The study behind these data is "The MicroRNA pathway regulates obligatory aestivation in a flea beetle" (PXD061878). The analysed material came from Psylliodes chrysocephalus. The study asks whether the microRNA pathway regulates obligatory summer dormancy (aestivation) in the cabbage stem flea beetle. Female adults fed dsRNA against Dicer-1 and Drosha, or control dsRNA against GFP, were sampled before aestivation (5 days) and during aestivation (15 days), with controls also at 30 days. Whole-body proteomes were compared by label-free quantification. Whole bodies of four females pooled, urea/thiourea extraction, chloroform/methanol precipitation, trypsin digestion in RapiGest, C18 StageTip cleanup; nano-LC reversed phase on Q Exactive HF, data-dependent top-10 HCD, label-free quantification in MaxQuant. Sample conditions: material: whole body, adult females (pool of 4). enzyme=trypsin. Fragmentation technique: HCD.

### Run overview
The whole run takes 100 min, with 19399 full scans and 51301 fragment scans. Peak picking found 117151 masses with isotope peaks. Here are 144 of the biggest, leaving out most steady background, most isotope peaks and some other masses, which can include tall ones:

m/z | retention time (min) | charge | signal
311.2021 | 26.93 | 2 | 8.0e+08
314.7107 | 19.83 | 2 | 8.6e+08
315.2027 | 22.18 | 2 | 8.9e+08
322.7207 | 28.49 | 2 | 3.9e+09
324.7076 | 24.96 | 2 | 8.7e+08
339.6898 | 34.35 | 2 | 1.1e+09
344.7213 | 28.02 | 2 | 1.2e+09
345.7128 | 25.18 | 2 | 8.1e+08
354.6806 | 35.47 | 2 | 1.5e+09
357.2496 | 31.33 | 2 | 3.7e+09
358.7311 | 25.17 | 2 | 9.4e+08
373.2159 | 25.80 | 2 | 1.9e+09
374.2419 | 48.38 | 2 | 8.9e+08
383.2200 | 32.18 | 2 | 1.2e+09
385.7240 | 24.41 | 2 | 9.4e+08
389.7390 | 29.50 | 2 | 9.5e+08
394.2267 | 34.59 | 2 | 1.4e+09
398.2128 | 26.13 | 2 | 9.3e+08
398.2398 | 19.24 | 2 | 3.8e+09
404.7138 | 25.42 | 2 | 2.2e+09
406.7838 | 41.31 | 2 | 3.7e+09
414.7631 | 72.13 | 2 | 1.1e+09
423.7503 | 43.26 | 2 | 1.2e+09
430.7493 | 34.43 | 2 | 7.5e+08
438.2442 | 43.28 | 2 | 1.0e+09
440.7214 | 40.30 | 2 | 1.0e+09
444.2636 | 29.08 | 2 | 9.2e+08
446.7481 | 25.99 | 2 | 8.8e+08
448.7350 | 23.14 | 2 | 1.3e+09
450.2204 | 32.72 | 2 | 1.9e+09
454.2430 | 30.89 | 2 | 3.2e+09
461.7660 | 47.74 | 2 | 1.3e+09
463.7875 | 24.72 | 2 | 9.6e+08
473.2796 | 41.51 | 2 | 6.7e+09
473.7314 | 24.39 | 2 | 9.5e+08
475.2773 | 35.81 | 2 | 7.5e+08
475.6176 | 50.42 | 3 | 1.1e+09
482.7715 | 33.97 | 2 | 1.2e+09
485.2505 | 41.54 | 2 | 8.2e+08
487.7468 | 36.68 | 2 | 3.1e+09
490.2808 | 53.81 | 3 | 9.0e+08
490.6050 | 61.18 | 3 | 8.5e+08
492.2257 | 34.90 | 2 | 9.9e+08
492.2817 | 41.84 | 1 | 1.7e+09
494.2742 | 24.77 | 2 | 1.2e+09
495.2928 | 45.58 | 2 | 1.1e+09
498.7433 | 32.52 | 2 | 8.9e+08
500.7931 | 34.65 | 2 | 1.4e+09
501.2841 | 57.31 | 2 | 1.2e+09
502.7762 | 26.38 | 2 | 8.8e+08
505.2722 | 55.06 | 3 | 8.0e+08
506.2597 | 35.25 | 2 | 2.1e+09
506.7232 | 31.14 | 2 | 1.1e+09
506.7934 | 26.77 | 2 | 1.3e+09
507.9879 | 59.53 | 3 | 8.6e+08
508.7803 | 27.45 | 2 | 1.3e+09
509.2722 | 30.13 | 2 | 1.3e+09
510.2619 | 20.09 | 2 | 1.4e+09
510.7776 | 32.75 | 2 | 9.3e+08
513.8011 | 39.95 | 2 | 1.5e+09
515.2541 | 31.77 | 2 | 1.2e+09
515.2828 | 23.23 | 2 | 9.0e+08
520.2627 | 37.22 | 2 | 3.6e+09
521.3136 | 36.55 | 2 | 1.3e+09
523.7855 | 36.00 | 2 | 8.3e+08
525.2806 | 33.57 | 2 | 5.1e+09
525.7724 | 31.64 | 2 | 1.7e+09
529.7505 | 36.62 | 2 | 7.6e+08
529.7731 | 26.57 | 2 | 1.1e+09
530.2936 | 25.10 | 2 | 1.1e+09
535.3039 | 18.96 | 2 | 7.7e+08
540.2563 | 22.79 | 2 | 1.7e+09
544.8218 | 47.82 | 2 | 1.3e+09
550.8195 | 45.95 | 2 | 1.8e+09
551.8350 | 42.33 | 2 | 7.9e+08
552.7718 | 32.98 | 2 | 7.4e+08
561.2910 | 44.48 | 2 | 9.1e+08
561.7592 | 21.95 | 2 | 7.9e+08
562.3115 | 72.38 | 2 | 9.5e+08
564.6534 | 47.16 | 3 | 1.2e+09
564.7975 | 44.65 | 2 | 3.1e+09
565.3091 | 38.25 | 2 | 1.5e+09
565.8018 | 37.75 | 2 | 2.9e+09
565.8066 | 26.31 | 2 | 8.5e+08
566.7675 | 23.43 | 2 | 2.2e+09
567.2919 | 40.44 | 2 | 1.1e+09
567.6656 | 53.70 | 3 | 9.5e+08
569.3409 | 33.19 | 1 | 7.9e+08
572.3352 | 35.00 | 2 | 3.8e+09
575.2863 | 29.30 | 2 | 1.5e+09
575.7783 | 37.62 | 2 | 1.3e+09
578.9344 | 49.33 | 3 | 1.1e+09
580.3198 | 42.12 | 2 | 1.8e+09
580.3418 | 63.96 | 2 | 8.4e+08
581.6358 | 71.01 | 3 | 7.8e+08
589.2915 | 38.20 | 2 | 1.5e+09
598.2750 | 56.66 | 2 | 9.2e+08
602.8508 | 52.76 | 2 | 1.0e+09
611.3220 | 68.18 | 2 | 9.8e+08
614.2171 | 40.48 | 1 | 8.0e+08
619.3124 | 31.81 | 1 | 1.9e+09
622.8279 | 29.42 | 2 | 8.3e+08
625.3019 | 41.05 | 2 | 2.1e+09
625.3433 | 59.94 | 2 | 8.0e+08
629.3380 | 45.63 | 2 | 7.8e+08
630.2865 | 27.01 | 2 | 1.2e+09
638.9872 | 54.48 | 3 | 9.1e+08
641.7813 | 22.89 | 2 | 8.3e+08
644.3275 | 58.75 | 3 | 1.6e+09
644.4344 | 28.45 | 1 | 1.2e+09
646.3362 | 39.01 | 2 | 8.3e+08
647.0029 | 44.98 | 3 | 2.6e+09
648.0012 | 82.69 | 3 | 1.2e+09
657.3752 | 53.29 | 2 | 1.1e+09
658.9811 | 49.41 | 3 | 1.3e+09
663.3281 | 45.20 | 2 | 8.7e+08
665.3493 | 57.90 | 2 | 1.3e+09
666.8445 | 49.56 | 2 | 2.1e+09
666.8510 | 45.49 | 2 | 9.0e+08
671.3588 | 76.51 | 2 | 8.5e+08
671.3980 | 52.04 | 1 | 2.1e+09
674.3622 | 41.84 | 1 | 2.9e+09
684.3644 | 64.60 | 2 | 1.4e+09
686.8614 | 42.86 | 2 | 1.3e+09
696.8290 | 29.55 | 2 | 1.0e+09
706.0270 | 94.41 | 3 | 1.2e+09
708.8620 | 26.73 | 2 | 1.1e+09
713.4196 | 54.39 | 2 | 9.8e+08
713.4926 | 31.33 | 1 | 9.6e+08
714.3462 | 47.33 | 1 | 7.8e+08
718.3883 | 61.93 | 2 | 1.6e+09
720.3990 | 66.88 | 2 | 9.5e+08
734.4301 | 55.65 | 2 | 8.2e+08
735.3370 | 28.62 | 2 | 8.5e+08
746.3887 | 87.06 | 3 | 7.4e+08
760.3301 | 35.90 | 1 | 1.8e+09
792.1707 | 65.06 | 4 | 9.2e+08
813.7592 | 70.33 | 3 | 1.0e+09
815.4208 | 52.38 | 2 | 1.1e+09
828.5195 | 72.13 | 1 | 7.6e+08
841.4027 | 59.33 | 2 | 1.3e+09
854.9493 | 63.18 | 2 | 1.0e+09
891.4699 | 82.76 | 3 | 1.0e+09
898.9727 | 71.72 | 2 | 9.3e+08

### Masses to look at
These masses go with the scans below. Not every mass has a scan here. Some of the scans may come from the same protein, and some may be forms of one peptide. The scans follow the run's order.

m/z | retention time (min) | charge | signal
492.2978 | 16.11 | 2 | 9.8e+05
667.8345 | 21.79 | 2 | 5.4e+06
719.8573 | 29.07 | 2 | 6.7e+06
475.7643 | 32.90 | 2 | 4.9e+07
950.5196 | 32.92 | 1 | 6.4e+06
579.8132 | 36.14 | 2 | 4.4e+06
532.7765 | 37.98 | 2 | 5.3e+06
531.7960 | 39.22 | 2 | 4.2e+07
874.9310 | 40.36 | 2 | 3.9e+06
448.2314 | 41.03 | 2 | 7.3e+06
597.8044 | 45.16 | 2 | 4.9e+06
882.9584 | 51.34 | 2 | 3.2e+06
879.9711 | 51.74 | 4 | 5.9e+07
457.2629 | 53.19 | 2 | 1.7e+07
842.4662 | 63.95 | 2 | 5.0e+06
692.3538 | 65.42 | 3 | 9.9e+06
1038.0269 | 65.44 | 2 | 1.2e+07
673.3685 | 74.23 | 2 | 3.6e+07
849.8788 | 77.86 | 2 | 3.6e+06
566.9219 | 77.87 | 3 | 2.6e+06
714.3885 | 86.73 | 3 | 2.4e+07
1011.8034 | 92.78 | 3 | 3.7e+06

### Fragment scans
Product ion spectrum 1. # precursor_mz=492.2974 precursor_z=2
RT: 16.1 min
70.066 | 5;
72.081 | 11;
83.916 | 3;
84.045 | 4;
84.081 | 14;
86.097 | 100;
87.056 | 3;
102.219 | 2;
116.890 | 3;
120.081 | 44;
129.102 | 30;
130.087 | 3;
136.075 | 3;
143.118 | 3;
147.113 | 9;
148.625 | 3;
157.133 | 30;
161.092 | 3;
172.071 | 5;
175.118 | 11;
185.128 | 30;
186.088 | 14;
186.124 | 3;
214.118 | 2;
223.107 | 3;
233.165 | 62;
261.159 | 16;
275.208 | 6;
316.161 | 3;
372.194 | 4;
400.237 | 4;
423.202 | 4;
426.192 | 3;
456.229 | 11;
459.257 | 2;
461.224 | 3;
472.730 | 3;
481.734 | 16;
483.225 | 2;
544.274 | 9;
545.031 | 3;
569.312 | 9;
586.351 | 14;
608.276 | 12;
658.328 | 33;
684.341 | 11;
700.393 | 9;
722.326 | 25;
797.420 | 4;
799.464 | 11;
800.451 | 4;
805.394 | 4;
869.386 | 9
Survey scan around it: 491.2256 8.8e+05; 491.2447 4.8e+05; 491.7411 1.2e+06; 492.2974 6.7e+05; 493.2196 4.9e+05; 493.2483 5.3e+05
Best candidate: AIVNPVDKK
Assignment confidence: 0.75
Peaks accounted for: 70.07 Imm-P, 72.08 Imm-V, 84.08 Imm-K-NH3, 86.10 Imm-L/I, 87.06 Imm-N, 129.10 y1-H2O, 130.09 y1-NH3, 147.11 y1, 157.13 a2, 185.13 b2, 275.21 y2, 400.24 y7++, 586.35 y5, 700.39 y6, 799.46 y7

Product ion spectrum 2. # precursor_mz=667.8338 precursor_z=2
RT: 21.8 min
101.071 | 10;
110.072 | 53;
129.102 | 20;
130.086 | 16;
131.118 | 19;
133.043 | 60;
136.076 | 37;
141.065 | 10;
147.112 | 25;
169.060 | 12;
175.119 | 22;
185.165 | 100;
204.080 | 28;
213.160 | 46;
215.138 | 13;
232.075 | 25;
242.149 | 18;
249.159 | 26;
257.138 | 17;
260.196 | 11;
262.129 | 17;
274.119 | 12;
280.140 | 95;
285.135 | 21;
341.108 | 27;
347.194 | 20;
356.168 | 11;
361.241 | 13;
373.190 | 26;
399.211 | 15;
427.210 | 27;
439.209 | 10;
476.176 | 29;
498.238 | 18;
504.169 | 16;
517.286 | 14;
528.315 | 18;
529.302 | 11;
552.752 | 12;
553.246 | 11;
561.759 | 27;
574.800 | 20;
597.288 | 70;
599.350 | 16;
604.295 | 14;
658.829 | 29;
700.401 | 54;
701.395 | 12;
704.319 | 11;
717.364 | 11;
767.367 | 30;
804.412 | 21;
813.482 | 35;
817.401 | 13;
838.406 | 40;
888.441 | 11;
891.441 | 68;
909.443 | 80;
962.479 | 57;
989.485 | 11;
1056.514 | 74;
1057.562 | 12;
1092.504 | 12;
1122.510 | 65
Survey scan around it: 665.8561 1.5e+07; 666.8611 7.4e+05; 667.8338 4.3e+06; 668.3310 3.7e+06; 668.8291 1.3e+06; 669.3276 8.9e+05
Best candidate: VLC(cam)ASSQELAEK
Assignment confidence: 0.99
Peaks accounted for: 101.07 Imm-Q, 129.10 y1-H2O, 130.09 y1-NH3, 133.04 Imm-C(cam), 147.11 y1, 185.17 a2, 213.16 b2, 347.19 y3, 373.19 b3, 552.75 y10-H2O++, 553.25 y10-NH3++, 561.76 y10++, 658.83 p-H2O++, 804.41 y7, 891.44 y8, 962.48 y9, 1122.51 y10
Further peaks fit a co-eluting peptide: AAHFAAYAEAASR, charge 2, m/z 668.33; its peaks: 175.12 y1, 280.14 b3, 427.21 b4, 767.37 y7, 838.41 y8, 909.44 y9, 1056.51 y10

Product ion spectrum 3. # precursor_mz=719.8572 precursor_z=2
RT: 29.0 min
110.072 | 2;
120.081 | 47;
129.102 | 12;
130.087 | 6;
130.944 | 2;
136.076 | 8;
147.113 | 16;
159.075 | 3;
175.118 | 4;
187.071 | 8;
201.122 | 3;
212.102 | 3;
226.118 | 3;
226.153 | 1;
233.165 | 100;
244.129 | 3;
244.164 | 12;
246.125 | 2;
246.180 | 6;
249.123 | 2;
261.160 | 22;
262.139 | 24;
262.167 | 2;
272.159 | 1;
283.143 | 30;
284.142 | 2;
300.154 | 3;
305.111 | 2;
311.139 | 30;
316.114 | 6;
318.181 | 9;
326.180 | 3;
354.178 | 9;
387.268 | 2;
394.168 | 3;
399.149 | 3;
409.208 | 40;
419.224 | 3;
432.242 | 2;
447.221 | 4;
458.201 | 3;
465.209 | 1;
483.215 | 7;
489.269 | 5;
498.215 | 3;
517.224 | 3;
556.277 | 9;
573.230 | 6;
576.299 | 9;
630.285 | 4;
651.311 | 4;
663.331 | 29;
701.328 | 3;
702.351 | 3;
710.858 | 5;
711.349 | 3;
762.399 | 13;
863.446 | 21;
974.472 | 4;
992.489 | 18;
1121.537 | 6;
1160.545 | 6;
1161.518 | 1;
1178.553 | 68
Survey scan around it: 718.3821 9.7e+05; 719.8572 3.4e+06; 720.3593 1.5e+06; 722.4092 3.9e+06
Best candidate: FIGEETVSSGGEVK
Assignment confidence: 0.99
Peaks accounted for: 120.08 Imm-F, 129.10 y1-H2O, 130.09 y1-NH3, 147.11 y1, 159.08 internal GE-CO, 187.07 internal GE, 201.12 internal TV, 233.17 a2, 246.18 y2, 261.16 b2, 300.15 internal IGE, 316.11 internal GEE, 318.18 b3, 432.24 y4, 447.22 b4, 489.27 y5, 576.30 y6, 663.33 y7, 710.86 p-H2O++, 711.35 p-NH3++, 762.40 y8, 863.45 y9, 974.47 y10-H2O, 992.49 y10, 1121.54 y11, 1160.55 y12-H2O, 1161.52 y12-NH3, 1178.55 y12

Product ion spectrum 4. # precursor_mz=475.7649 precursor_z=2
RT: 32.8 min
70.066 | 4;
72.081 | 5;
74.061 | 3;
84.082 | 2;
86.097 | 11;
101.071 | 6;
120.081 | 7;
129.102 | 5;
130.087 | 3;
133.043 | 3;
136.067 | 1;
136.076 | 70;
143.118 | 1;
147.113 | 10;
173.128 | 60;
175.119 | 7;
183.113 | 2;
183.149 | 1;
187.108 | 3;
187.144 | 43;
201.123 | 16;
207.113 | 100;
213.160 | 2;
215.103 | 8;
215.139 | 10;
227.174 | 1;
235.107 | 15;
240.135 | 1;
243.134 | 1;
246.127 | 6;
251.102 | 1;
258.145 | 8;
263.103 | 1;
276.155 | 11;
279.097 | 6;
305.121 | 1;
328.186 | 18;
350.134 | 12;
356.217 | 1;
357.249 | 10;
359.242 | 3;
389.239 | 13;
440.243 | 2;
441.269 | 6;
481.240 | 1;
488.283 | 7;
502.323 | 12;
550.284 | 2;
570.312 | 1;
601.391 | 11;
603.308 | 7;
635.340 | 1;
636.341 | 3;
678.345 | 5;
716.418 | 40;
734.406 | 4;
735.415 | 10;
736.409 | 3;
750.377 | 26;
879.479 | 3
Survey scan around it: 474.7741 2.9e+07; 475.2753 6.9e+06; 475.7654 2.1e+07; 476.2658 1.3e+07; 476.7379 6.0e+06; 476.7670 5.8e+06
Best candidate: AYDVLLEK
Assignment confidence: 0.99
Peaks accounted for: 72.08 Imm-V, 84.08 Imm-K-NH3, 86.10 Imm-L/I, 129.10 y1-H2O, 130.09 y1-NH3, 136.08 Imm-Y, 147.11 y1, 187.11 internal DV-CO, 207.11 a2, 213.16 internal VL, 215.10 internal DV, 215.14 internal LE-CO, 227.17 internal LL, 235.11 b2, 243.13 internal LE, 251.10 internal YD-CO, 258.15 y2-H2O, 276.16 y2, 279.10 internal YD, 328.19 internal DVL, 350.13 b3, 356.22 internal LLE, 389.24 y3, 440.24 y7++, 441.27 internal DVLL, 502.32 y4, 601.39 y5, 716.42 y6, 879.48 y7

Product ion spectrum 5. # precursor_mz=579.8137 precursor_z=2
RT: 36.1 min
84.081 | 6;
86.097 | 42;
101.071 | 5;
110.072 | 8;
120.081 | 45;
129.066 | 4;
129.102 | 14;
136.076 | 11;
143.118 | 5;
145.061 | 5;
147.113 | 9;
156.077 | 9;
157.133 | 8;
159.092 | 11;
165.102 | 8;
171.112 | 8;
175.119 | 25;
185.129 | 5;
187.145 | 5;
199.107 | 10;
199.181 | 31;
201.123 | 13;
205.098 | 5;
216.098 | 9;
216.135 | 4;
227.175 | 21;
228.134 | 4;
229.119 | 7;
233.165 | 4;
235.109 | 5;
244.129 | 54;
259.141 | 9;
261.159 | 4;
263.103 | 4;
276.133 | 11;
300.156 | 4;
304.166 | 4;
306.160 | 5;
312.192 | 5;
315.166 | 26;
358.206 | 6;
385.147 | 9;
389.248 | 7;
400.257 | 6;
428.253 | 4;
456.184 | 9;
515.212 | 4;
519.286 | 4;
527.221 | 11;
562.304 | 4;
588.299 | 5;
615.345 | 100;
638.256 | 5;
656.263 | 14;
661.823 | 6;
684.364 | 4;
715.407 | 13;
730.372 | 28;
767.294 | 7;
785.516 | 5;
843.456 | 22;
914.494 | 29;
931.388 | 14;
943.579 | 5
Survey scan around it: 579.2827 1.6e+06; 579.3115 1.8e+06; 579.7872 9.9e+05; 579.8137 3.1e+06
Best candidate: SGVALDPETLR isolated at M+1
Assignment confidence: 0.99
Peaks accounted for: 86.10 Imm-L/I, 143.12 internal VA-CO, 145.06 b2, 157.13 internal AL-CO, 171.11 internal VA, 175.12 y1, 185.13 internal AL, 201.12 internal LD-CO, 216.14 a3, 228.13 internal GVA, 229.12 internal LD, 244.13 b3, 300.16 internal ALD, 315.17 b4, 389.25 y3, 400.26 a5, 428.25 b5, 615.35 y5, 730.37 y6, 843.46 y7, 914.49 y8

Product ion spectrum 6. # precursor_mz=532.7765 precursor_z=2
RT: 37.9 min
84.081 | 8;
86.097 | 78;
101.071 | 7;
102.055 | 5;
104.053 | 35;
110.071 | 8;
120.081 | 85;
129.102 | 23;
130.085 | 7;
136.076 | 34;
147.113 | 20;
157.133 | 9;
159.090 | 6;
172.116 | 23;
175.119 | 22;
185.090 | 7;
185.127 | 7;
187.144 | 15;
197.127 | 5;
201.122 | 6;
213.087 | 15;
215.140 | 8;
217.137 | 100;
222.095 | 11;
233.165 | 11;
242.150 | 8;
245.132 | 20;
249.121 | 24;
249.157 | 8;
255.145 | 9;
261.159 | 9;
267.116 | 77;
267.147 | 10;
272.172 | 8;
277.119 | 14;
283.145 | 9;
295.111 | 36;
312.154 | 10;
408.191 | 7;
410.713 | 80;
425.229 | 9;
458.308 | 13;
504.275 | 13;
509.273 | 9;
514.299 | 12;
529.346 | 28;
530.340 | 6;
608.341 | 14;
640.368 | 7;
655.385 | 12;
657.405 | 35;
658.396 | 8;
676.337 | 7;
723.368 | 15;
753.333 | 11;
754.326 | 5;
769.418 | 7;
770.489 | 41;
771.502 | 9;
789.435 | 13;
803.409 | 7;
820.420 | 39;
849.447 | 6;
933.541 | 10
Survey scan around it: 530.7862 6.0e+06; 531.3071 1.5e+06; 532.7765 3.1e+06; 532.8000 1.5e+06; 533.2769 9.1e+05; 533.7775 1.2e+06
Best candidate: MLPDVSFQK
Assignment confidence: 0.99
Peaks accounted for: 84.08 Imm-K-NH3, 86.10 Imm-L/I, 101.07 Imm-Q, 104.05 Imm-M, 120.08 Imm-F, 129.10 y1-H2O, 130.09 y1-NH3, 147.11 y1, 185.09 internal PD-CO, 213.09 internal PD, 217.14 a2, 245.13 b2, 312.15 internal PDV, 410.71 y7++, 509.27 y4, 608.34 y5, 723.37 y6, 820.42 y7

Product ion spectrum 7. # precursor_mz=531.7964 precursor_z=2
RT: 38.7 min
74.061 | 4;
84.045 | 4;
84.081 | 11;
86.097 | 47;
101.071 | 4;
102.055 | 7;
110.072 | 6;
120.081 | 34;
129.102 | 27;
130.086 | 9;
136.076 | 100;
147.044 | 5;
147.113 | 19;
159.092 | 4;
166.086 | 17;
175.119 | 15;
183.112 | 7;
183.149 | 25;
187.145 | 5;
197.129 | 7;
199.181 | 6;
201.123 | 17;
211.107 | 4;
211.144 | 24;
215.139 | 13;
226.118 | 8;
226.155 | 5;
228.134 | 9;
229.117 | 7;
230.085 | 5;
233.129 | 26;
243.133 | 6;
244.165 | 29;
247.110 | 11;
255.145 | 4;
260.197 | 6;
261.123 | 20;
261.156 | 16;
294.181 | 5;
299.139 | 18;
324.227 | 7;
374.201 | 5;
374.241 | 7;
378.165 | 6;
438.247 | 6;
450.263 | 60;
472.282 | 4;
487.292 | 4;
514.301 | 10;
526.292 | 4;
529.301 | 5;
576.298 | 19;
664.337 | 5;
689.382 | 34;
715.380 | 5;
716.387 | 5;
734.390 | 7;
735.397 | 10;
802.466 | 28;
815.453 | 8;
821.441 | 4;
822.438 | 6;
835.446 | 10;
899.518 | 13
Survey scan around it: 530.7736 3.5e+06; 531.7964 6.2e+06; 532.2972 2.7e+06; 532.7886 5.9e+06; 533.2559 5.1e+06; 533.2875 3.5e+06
Best candidate: YPLLSDINK
Assignment confidence: 0.99
Peaks accounted for: 84.08 Imm-K-NH3, 86.10 Imm-L/I, 129.10 y1-H2O, 130.09 y1-NH3, 136.08 Imm-Y, 147.11 y1, 183.11 internal LS-H2O, 183.15 internal PL-CO, 201.12 internal LS, 211.14 internal PL, 228.13 internal IN, 229.12 internal DI, 233.13 a2, 261.12 b2, 261.16 y2, 324.23 internal PLL, 374.24 y3, 450.26 y8++, 487.29 b4, 576.30 y5, 689.38 y6, 802.47 y7, 899.52 y8

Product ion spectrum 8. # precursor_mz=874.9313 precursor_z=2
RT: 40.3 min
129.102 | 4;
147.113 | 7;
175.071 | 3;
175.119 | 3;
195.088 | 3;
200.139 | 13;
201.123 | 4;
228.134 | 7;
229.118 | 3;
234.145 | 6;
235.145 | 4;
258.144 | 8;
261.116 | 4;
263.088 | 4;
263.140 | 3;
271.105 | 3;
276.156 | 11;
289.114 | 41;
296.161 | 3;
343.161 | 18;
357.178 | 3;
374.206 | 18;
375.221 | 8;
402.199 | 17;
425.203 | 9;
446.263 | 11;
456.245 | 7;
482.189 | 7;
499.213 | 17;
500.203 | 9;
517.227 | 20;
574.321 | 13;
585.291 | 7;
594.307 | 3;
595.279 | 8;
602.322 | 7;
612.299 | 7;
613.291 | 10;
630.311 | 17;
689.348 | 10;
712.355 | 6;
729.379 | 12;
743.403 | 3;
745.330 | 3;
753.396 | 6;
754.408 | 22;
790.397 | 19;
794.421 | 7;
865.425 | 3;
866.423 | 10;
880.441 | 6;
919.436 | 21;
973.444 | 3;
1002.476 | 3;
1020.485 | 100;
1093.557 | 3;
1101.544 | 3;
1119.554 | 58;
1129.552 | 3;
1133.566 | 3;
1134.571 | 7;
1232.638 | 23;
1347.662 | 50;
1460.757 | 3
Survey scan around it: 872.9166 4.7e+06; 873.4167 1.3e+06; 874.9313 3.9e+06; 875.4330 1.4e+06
Best candidate: SSNIDLVTETDQAVEK
Assignment confidence: 0.99
Peaks accounted for: 129.10 y1-H2O, 147.11 y1, 175.07 b2, 200.14 internal NI-CO, 201.12 internal VT, 228.13 internal NI, 229.12 internal ID, 258.14 y2-H2O, 271.11 b3-H2O, 276.16 y2, 289.11 b3, 343.16 internal NID, 374.21 a4, 375.22 y3, 402.20 b4, 446.26 y4, 456.25 internal NIDL, 499.21 b5-H2O, 500.20 b5-NH3, 517.23 b5, 574.32 y5, 612.30 b6-H2O, 630.31 b6, 689.35 y6, 712.36 b7-NH3, 729.38 b7, 790.40 y7, 866.42 p-NH3++, 919.44 y8, 1002.48 y9-H2O, 1020.49 y9, 1101.54 y10-H2O, 1119.55 y10, 1232.64 y11, 1347.66 y12, 1460.76 y13

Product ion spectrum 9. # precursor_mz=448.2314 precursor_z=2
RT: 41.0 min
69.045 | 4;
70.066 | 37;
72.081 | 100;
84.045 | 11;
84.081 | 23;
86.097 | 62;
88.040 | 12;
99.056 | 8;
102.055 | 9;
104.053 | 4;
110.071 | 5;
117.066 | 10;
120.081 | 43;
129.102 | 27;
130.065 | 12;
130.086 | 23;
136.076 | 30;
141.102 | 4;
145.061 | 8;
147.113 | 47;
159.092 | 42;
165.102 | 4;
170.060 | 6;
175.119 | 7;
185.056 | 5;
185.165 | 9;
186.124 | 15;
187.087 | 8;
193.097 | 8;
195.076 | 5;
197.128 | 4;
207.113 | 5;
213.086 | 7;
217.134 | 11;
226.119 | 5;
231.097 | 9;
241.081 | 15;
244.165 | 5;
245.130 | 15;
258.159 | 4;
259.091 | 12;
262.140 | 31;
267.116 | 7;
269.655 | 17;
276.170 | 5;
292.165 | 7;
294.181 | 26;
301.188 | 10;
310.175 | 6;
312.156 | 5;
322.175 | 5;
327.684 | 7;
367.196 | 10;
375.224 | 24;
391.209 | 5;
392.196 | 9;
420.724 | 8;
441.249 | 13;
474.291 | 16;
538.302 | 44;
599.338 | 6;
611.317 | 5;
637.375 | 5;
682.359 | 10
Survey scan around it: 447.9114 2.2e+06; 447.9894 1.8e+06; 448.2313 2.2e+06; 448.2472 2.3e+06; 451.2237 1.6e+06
Best candidate: EEVPFFK
Assignment confidence: 0.98
Peaks accounted for: 70.07 Imm-P, 72.08 Imm-V, 84.05 Imm-E-H2O, 84.08 Imm-K-NH3, 102.06 a1, 120.08 Imm-F, 129.10 y1-H2O, 130.09 y1-NH3, 147.11 y1, 197.13 internal VP, 217.13 internal PF-CO, 231.10 a2, 241.08 b2-H2O, 245.13 internal PF, 259.09 b2, 269.66 y4++, 276.17 y2-H2O, 294.18 y2, 392.20 internal PFF, 441.25 y3, 538.30 y4, 637.38 y5

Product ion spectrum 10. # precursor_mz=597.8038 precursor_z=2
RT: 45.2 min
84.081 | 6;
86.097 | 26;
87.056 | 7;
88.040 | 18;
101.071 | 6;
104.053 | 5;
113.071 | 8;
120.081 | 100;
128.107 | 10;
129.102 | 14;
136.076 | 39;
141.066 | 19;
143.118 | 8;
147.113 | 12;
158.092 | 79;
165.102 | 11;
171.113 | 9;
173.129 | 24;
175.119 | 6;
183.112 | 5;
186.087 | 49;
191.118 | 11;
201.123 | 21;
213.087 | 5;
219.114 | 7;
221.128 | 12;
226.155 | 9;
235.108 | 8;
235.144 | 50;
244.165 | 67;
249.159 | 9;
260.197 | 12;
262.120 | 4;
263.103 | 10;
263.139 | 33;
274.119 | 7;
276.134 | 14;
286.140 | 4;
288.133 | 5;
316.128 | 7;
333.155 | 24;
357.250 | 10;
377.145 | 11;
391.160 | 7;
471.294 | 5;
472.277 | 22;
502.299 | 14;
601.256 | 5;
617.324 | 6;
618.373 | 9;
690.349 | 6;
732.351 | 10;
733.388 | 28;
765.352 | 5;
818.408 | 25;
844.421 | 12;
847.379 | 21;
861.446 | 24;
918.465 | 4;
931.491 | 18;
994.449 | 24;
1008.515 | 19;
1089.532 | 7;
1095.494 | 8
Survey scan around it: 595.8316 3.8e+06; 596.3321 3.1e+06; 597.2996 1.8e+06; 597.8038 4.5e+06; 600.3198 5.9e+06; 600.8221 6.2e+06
Best candidate: NAFQDFNLPK isolated at M+1
Assignment confidence: 0.99
Peaks accounted for: 84.08 Imm-K-NH3, 86.10 Imm-L/I, 87.06 a1, 88.04 Imm-D, 101.07 Imm-Q, 120.08 Imm-F, 129.10 y1-H2O, 147.11 y1, 158.09 a2, 186.09 b2, 191.12 internal AF-CO, 219.11 internal AF, 226.16 y2-H2O, 235.11 internal DF-CO, 244.17 y2, 262.12 internal FN, 263.10 internal DF, 276.13 internal FQ, 316.13 b3-NH3, 333.16 b3, 357.25 y3, 377.15 internal DFN, 391.16 internal FQD, 471.29 y4, 733.39 y6, 844.42 y7-NH3, 861.45 y7, 1008.52 y8

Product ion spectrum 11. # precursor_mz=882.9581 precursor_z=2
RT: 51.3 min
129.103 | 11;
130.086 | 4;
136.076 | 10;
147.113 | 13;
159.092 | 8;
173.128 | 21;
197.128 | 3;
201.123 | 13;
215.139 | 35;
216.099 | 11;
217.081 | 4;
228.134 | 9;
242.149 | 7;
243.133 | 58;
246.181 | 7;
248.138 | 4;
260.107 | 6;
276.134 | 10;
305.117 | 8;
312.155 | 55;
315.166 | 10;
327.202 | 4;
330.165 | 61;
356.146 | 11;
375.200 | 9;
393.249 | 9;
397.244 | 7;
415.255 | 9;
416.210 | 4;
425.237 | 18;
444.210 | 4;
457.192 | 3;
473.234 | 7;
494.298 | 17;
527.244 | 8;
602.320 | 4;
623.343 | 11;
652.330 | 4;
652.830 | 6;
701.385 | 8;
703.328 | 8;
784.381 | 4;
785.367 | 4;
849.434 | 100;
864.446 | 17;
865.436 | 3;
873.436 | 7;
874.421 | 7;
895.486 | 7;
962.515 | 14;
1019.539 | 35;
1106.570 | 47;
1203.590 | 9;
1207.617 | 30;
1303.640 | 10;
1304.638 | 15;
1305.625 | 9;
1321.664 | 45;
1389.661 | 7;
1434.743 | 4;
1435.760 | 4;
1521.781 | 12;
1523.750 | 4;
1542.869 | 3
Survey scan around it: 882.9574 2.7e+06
Best candidate: IESINTSGLPEETFVK isolated at M+1
Assignment confidence: 0.99
Peaks accounted for: 129.10 y1-H2O, 130.09 y1-NH3, 147.11 y1, 173.13 internal SI-CO, 201.12 internal SI, 215.14 a2, 216.10 internal NT, 217.08 internal ES, 228.13 internal IN, 243.13 b2, 246.18 y2, 312.16 b3-H2O, 315.17 internal SIN, 330.17 b3, 356.15 internal PEE, 393.25 y3, 416.21 internal SINT, 425.24 b4-H2O, 444.21 internal ESIN, 457.19 internal PEET, 494.30 y4, 623.34 y5, 652.33 y12-H2O++, 652.83 y12-H2O++ isotope, 703.33 internal PEETFV, 784.38 b8-H2O, 785.37 b8-NH3, 849.43 y7, 962.52 y8, 1019.54 y9, 1106.57 y10, 1207.62 y11, 1303.64 y12-H2O, 1304.64 y12-NH3, 1321.66 y12, 1434.74 y13, 1521.78 y14

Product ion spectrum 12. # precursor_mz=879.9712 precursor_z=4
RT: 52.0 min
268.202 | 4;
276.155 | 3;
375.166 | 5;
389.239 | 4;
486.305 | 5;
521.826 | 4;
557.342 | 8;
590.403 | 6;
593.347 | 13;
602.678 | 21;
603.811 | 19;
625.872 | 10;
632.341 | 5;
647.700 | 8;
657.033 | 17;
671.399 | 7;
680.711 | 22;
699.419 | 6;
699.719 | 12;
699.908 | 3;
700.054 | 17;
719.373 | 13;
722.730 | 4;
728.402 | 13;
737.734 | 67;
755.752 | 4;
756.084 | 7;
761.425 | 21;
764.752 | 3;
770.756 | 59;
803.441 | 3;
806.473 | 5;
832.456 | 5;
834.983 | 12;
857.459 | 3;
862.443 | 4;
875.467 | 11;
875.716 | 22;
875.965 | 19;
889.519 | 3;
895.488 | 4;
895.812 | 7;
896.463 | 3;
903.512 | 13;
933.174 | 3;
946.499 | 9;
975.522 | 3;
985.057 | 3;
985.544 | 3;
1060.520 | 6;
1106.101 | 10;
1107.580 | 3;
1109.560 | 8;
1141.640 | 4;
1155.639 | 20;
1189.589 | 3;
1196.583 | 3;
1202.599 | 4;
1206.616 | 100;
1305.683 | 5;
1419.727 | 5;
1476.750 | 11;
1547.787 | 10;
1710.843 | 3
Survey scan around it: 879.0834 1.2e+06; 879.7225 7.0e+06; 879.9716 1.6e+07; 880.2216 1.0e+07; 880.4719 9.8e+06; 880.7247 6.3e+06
Best candidate: unknown

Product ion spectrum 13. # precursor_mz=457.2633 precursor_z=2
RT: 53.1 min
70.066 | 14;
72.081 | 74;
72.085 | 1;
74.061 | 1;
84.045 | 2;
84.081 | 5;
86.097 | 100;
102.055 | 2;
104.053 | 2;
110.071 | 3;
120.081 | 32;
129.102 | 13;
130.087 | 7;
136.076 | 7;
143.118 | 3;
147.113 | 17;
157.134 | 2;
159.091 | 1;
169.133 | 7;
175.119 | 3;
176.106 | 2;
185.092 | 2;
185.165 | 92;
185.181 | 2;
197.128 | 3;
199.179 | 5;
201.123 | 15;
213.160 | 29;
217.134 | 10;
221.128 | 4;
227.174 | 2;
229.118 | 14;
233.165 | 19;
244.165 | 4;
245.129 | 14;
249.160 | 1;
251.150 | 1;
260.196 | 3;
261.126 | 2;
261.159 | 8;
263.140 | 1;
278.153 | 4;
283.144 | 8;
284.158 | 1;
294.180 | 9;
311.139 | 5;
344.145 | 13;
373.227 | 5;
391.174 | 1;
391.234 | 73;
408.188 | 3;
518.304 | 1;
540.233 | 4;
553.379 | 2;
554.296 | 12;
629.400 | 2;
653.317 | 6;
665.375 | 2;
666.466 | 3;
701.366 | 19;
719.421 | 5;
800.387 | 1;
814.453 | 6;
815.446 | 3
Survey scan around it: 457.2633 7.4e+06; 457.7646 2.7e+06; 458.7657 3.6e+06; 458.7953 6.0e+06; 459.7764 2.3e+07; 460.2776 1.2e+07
Best candidate: VLFYPFK
Assignment confidence: 0.99
Peaks accounted for: 70.07 Imm-P, 72.08 Imm-V, 84.08 Imm-K-NH3, 86.10 Imm-L/I, 120.08 Imm-F, 129.10 y1-H2O, 130.09 y1-NH3, 136.08 Imm-Y, 147.11 y1, 185.17 a2, 213.16 b2, 217.13 internal PF-CO, 233.17 internal LF-CO, 245.13 internal PF, 261.16 internal LF, 283.14 internal FY-CO, 294.18 y2, 311.14 internal FY, 391.23 y3, 408.19 internal FYP, 554.30 y4, 701.37 y5, 814.45 y6

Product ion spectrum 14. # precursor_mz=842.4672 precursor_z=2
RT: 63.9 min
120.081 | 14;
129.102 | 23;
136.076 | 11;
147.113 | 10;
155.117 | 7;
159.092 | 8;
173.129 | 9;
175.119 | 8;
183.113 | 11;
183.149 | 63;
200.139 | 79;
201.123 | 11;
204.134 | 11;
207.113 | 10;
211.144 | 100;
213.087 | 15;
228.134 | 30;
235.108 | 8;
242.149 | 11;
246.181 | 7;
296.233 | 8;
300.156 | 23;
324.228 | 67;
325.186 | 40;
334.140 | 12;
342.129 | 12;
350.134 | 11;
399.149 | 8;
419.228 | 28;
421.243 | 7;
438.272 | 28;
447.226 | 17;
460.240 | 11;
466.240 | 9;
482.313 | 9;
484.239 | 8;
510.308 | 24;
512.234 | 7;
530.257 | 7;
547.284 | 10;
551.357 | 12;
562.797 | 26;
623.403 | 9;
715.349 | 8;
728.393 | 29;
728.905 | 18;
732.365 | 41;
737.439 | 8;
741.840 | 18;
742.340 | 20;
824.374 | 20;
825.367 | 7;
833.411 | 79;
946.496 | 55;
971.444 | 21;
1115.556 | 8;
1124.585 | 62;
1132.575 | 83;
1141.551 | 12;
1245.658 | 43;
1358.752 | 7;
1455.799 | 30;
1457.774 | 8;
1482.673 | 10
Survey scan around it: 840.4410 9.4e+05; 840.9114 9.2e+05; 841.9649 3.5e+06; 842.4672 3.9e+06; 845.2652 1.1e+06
Best candidate: NLPIIWITGQQNTGK isolated at M+1
Assignment confidence: 0.99
Peaks accounted for: 129.10 y1-H2O, 147.11 y1, 159.09 Imm-W, 183.15 internal LP-CO, 200.14 a2, 204.13 y2, 211.14 internal LP, 228.13 b2, 324.23 internal LPI, 325.19 b3, 419.23 y4, 421.24 b4-NH3, 438.27 b4, 510.31 internal PIIW, 530.26 y5-NH3, 547.28 y5, 551.36 b5, 732.37 y7, 737.44 b6, 833.41 y8, 946.50 y9, 1115.56 y10-NH3, 1132.58 y10, 1245.66 y11, 1358.75 y12, 1455.80 y13

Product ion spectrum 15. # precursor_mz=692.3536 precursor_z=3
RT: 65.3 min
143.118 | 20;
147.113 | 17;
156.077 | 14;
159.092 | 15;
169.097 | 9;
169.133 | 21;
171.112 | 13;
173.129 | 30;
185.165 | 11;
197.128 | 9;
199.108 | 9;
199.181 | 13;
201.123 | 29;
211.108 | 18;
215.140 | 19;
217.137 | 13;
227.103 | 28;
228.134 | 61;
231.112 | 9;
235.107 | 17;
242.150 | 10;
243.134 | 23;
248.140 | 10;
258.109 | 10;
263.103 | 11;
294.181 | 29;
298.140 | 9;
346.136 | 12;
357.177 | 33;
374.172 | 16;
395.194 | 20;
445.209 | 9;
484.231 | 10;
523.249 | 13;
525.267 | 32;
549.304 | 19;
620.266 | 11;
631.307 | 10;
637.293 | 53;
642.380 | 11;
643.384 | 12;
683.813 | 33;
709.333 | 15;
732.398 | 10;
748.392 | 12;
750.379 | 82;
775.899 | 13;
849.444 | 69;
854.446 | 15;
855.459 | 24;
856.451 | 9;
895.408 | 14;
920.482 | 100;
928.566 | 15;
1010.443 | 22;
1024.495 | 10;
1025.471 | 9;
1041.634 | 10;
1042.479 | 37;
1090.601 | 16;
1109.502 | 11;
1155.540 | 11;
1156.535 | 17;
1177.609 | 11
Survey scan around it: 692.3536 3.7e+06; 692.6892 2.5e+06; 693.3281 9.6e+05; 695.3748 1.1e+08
Best candidate: VQEPAPEFSGIAVINNDFK
Assignment confidence: 0.99
Peaks accounted for: 143.12 internal GI-CO, 147.11 y1, 169.10 internal PA, 171.11 internal GI, 199.11 internal EP-CO, 211.11 b2-NH3, 227.10 internal EP, 228.13 b2, 235.11 internal FS, 242.15 internal GIA, 258.11 internal QE, 263.10 internal DF, 294.18 y2, 298.14 internal EPA, 357.18 b3, 374.17 internal PEF, 395.19 internal EPAP, 445.21 internal APEF, 523.25 y4, 525.27 b5, 620.27 y5-NH3, 631.31 internal PEFSGI, 637.29 y5, 750.38 y6, 775.90 y14++, 849.44 y7, 920.48 y8, 1025.47 b10-NH3, 1042.48 b10, 1090.60 y10, 1177.61 y11

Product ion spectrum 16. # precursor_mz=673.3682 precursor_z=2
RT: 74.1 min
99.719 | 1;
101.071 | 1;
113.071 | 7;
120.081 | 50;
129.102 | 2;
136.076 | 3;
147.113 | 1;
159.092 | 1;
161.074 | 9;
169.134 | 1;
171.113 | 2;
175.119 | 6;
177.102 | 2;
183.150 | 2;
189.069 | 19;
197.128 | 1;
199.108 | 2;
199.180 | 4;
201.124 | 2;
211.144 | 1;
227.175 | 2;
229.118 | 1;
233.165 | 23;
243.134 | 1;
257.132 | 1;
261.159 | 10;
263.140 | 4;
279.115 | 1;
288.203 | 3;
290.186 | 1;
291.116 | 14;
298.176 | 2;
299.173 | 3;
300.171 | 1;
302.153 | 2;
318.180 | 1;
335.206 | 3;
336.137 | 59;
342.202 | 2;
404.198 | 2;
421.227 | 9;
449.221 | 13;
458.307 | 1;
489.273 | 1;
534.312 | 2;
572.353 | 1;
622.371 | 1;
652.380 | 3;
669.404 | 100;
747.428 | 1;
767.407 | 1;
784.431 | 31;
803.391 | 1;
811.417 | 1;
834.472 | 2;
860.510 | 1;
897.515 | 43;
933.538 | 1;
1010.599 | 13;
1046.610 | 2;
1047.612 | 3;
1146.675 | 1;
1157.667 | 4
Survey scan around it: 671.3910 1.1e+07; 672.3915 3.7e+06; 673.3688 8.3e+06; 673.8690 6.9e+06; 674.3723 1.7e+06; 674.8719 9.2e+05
Best candidate: GMFIIDPNGILR
Assignment confidence: 0.99
Peaks accounted for: 120.08 Imm-F, 161.07 a2, 171.11 internal GI, 175.12 y1, 189.07 b2, 199.18 internal II-CO, 201.12 internal ID-CO, 227.18 internal II, 229.12 internal ID, 233.17 internal FI-CO, 261.16 internal FI, 279.12 internal MF, 288.20 y2, 335.21 y6++, 336.14 b3, 342.20 internal IID, 421.23 a4, 449.22 b4, 458.31 y4, 489.27 internal FIID, 572.35 y5, 652.38 y6-NH3, 669.40 y6, 767.41 y7-NH3, 784.43 y7, 897.52 y8, 1010.60 y9, 1157.67 y10

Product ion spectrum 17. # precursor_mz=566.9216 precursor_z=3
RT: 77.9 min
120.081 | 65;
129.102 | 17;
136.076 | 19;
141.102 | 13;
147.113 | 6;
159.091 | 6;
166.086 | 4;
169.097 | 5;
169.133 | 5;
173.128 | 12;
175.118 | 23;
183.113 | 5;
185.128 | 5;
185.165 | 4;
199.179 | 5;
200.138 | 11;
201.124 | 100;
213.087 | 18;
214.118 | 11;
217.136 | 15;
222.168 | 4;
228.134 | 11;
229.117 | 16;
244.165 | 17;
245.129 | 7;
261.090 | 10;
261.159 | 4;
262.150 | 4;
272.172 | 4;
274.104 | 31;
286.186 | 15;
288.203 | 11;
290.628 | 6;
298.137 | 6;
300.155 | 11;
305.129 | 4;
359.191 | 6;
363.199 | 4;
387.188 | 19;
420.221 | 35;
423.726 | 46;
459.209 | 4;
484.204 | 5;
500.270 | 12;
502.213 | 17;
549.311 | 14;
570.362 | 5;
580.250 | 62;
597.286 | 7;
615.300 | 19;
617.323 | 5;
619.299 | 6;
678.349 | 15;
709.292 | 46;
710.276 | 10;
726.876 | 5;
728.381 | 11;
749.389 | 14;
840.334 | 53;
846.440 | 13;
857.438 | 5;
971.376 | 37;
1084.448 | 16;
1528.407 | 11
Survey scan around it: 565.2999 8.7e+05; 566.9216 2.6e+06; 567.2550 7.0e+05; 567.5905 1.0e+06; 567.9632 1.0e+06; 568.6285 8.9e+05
Best candidate: DLSDALLMMEC(cam)GTSR
Assignment confidence: 0.99
Peaks accounted for: 175.12 y1, 185.13 internal AL, 201.12 a2, 229.12 b2, 261.09 internal ME, 262.15 y2, 274.10 internal SDA, 290.63 y5++, 298.14 b3-H2O, 300.16 internal DAL, 363.20 y3, 387.19 internal LSDA, 420.22 y4, 484.20 b5-H2O, 502.21 b5, 580.25 y5, 597.29 b6-H2O, 615.30 b6, 709.29 y6, 728.38 b7, 840.33 y7, 971.38 y8, 1084.45 y9

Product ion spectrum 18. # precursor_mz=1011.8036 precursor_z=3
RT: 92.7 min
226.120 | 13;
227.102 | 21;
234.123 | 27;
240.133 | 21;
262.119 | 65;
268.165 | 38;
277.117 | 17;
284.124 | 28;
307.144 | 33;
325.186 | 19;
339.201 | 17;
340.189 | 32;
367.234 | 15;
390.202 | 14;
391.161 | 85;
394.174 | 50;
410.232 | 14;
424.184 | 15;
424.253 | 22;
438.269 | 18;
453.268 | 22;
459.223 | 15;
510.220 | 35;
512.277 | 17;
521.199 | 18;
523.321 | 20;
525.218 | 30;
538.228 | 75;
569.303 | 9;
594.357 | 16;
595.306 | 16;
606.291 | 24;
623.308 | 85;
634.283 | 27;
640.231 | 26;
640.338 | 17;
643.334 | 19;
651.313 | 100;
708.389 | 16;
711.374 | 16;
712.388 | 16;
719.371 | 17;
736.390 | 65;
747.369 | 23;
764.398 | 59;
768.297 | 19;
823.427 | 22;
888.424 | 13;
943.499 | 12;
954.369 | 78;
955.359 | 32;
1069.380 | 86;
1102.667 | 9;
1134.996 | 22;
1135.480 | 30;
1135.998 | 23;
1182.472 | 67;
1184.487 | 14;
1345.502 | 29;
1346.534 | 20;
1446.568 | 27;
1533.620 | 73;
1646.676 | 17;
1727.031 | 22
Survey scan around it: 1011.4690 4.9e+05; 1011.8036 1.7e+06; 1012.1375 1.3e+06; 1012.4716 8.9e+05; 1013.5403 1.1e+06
Best candidate: unidentified

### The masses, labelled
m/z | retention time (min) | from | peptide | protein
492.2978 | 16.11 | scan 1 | AIVNPVDKK (uncertain) | Adenylate kinase (A0A9P0CV21), if the peptide is right
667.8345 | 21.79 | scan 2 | VLC(cam)ASSQELAEK | Inositol-1-monophosphatase (A0A9P0CXH8)
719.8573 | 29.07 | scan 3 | FIGEETVSSGGEVK | Inositol-1-monophosphatase (A0A9P0CXH8)
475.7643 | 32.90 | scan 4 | AYDVLLEK | thioredoxin-dependent peroxiredoxin (A0A9P0CIT6)
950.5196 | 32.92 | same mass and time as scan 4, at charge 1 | AYDVLLEK | thioredoxin-dependent peroxiredoxin (A0A9P0CIT6)
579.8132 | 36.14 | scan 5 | SGVALDPETLR isolated at M+1 | Adenylate kinase (A0A9P0CV21)
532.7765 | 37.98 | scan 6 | MLPDVSFQK | Ku70/Ku80 N-terminal alpha/beta domain-containing protein (A0A9P0G3W2)
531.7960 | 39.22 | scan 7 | YPLLSDINK | thioredoxin-dependent peroxiredoxin (A0A9P0CIT6)
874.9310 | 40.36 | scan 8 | SSNIDLVTETDQAVEK | Inositol-1-monophosphatase (A0A9P0CXH8)
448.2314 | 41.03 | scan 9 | EEVPFFK | Ku70/Ku80 N-terminal alpha/beta domain-containing protein (A0A9P0G3W2)
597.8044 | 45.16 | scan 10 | NAFQDFNLPK isolated at M+1 | Ku70/Ku80 N-terminal alpha/beta domain-containing protein (A0A9P0G3W2)
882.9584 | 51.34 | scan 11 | IESINTSGLPEETFVK isolated at M+1 | Adenylate kinase (A0A9P0CV21)
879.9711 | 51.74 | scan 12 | unlabelled | -
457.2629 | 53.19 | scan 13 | VLFYPFK | Ku70/Ku80 N-terminal alpha/beta domain-containing protein (A0A9P0G3W2)
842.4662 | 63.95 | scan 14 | NLPIIWITGQQNTGK isolated at M+1 | Adenylate kinase (A0A9P0CV21)
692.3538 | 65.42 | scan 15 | VQEPAPEFSGIAVINNDFK | thioredoxin-dependent peroxiredoxin (A0A9P0CIT6)
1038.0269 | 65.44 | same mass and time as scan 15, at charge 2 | VQEPAPEFSGIAVINNDFK | thioredoxin-dependent peroxiredoxin (A0A9P0CIT6)
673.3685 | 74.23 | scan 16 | GMFIIDPNGILR | thioredoxin-dependent peroxiredoxin (A0A9P0CIT6)
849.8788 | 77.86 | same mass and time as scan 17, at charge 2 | DLSDALLMMEC(cam)GTSR | Inositol-1-monophosphatase (A0A9P0CXH8)
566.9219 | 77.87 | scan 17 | DLSDALLMMEC(cam)GTSR | Inositol-1-monophosphatase (A0A9P0CXH8)
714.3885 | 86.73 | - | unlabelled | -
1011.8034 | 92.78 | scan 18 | unlabelled | -

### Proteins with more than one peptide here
- Scans 2, 3, 8 and 17: 4 peptides of Inositol-1-monophosphatase (PSYICH_LOCUS8652, A0A9P0CXH8). These scans cover residues 41-56, 71-84, 157-171 and 253-264 of its 278 residues.
- Scans 4, 7, 15 and 16: 4 peptides of thioredoxin-dependent peroxiredoxin (PSYICH_LOCUS310, A0A9P0CIT6). These scans cover residues 40-58, 133-141, 146-153 and 160-171 of its 239 residues.
- Scans 5, 11 and 14: 3 peptides of Adenylate kinase (PSYICH_LOCUS9111, A0A9P0CV21). These scans cover residues 27-41, 152-162 and 183-198 of its 354 residues. Scan 1 may belong here too.
- Scans 6, 9, 10 and 13: 4 peptides of Ku70/Ku80 N-terminal alpha/beta domain-containing protein (PSYICH_LOCUS2749, A0A9P0G3W2). These scans cover residues 232-238, 304-313, 343-349 and 437-445 of its 510 residues.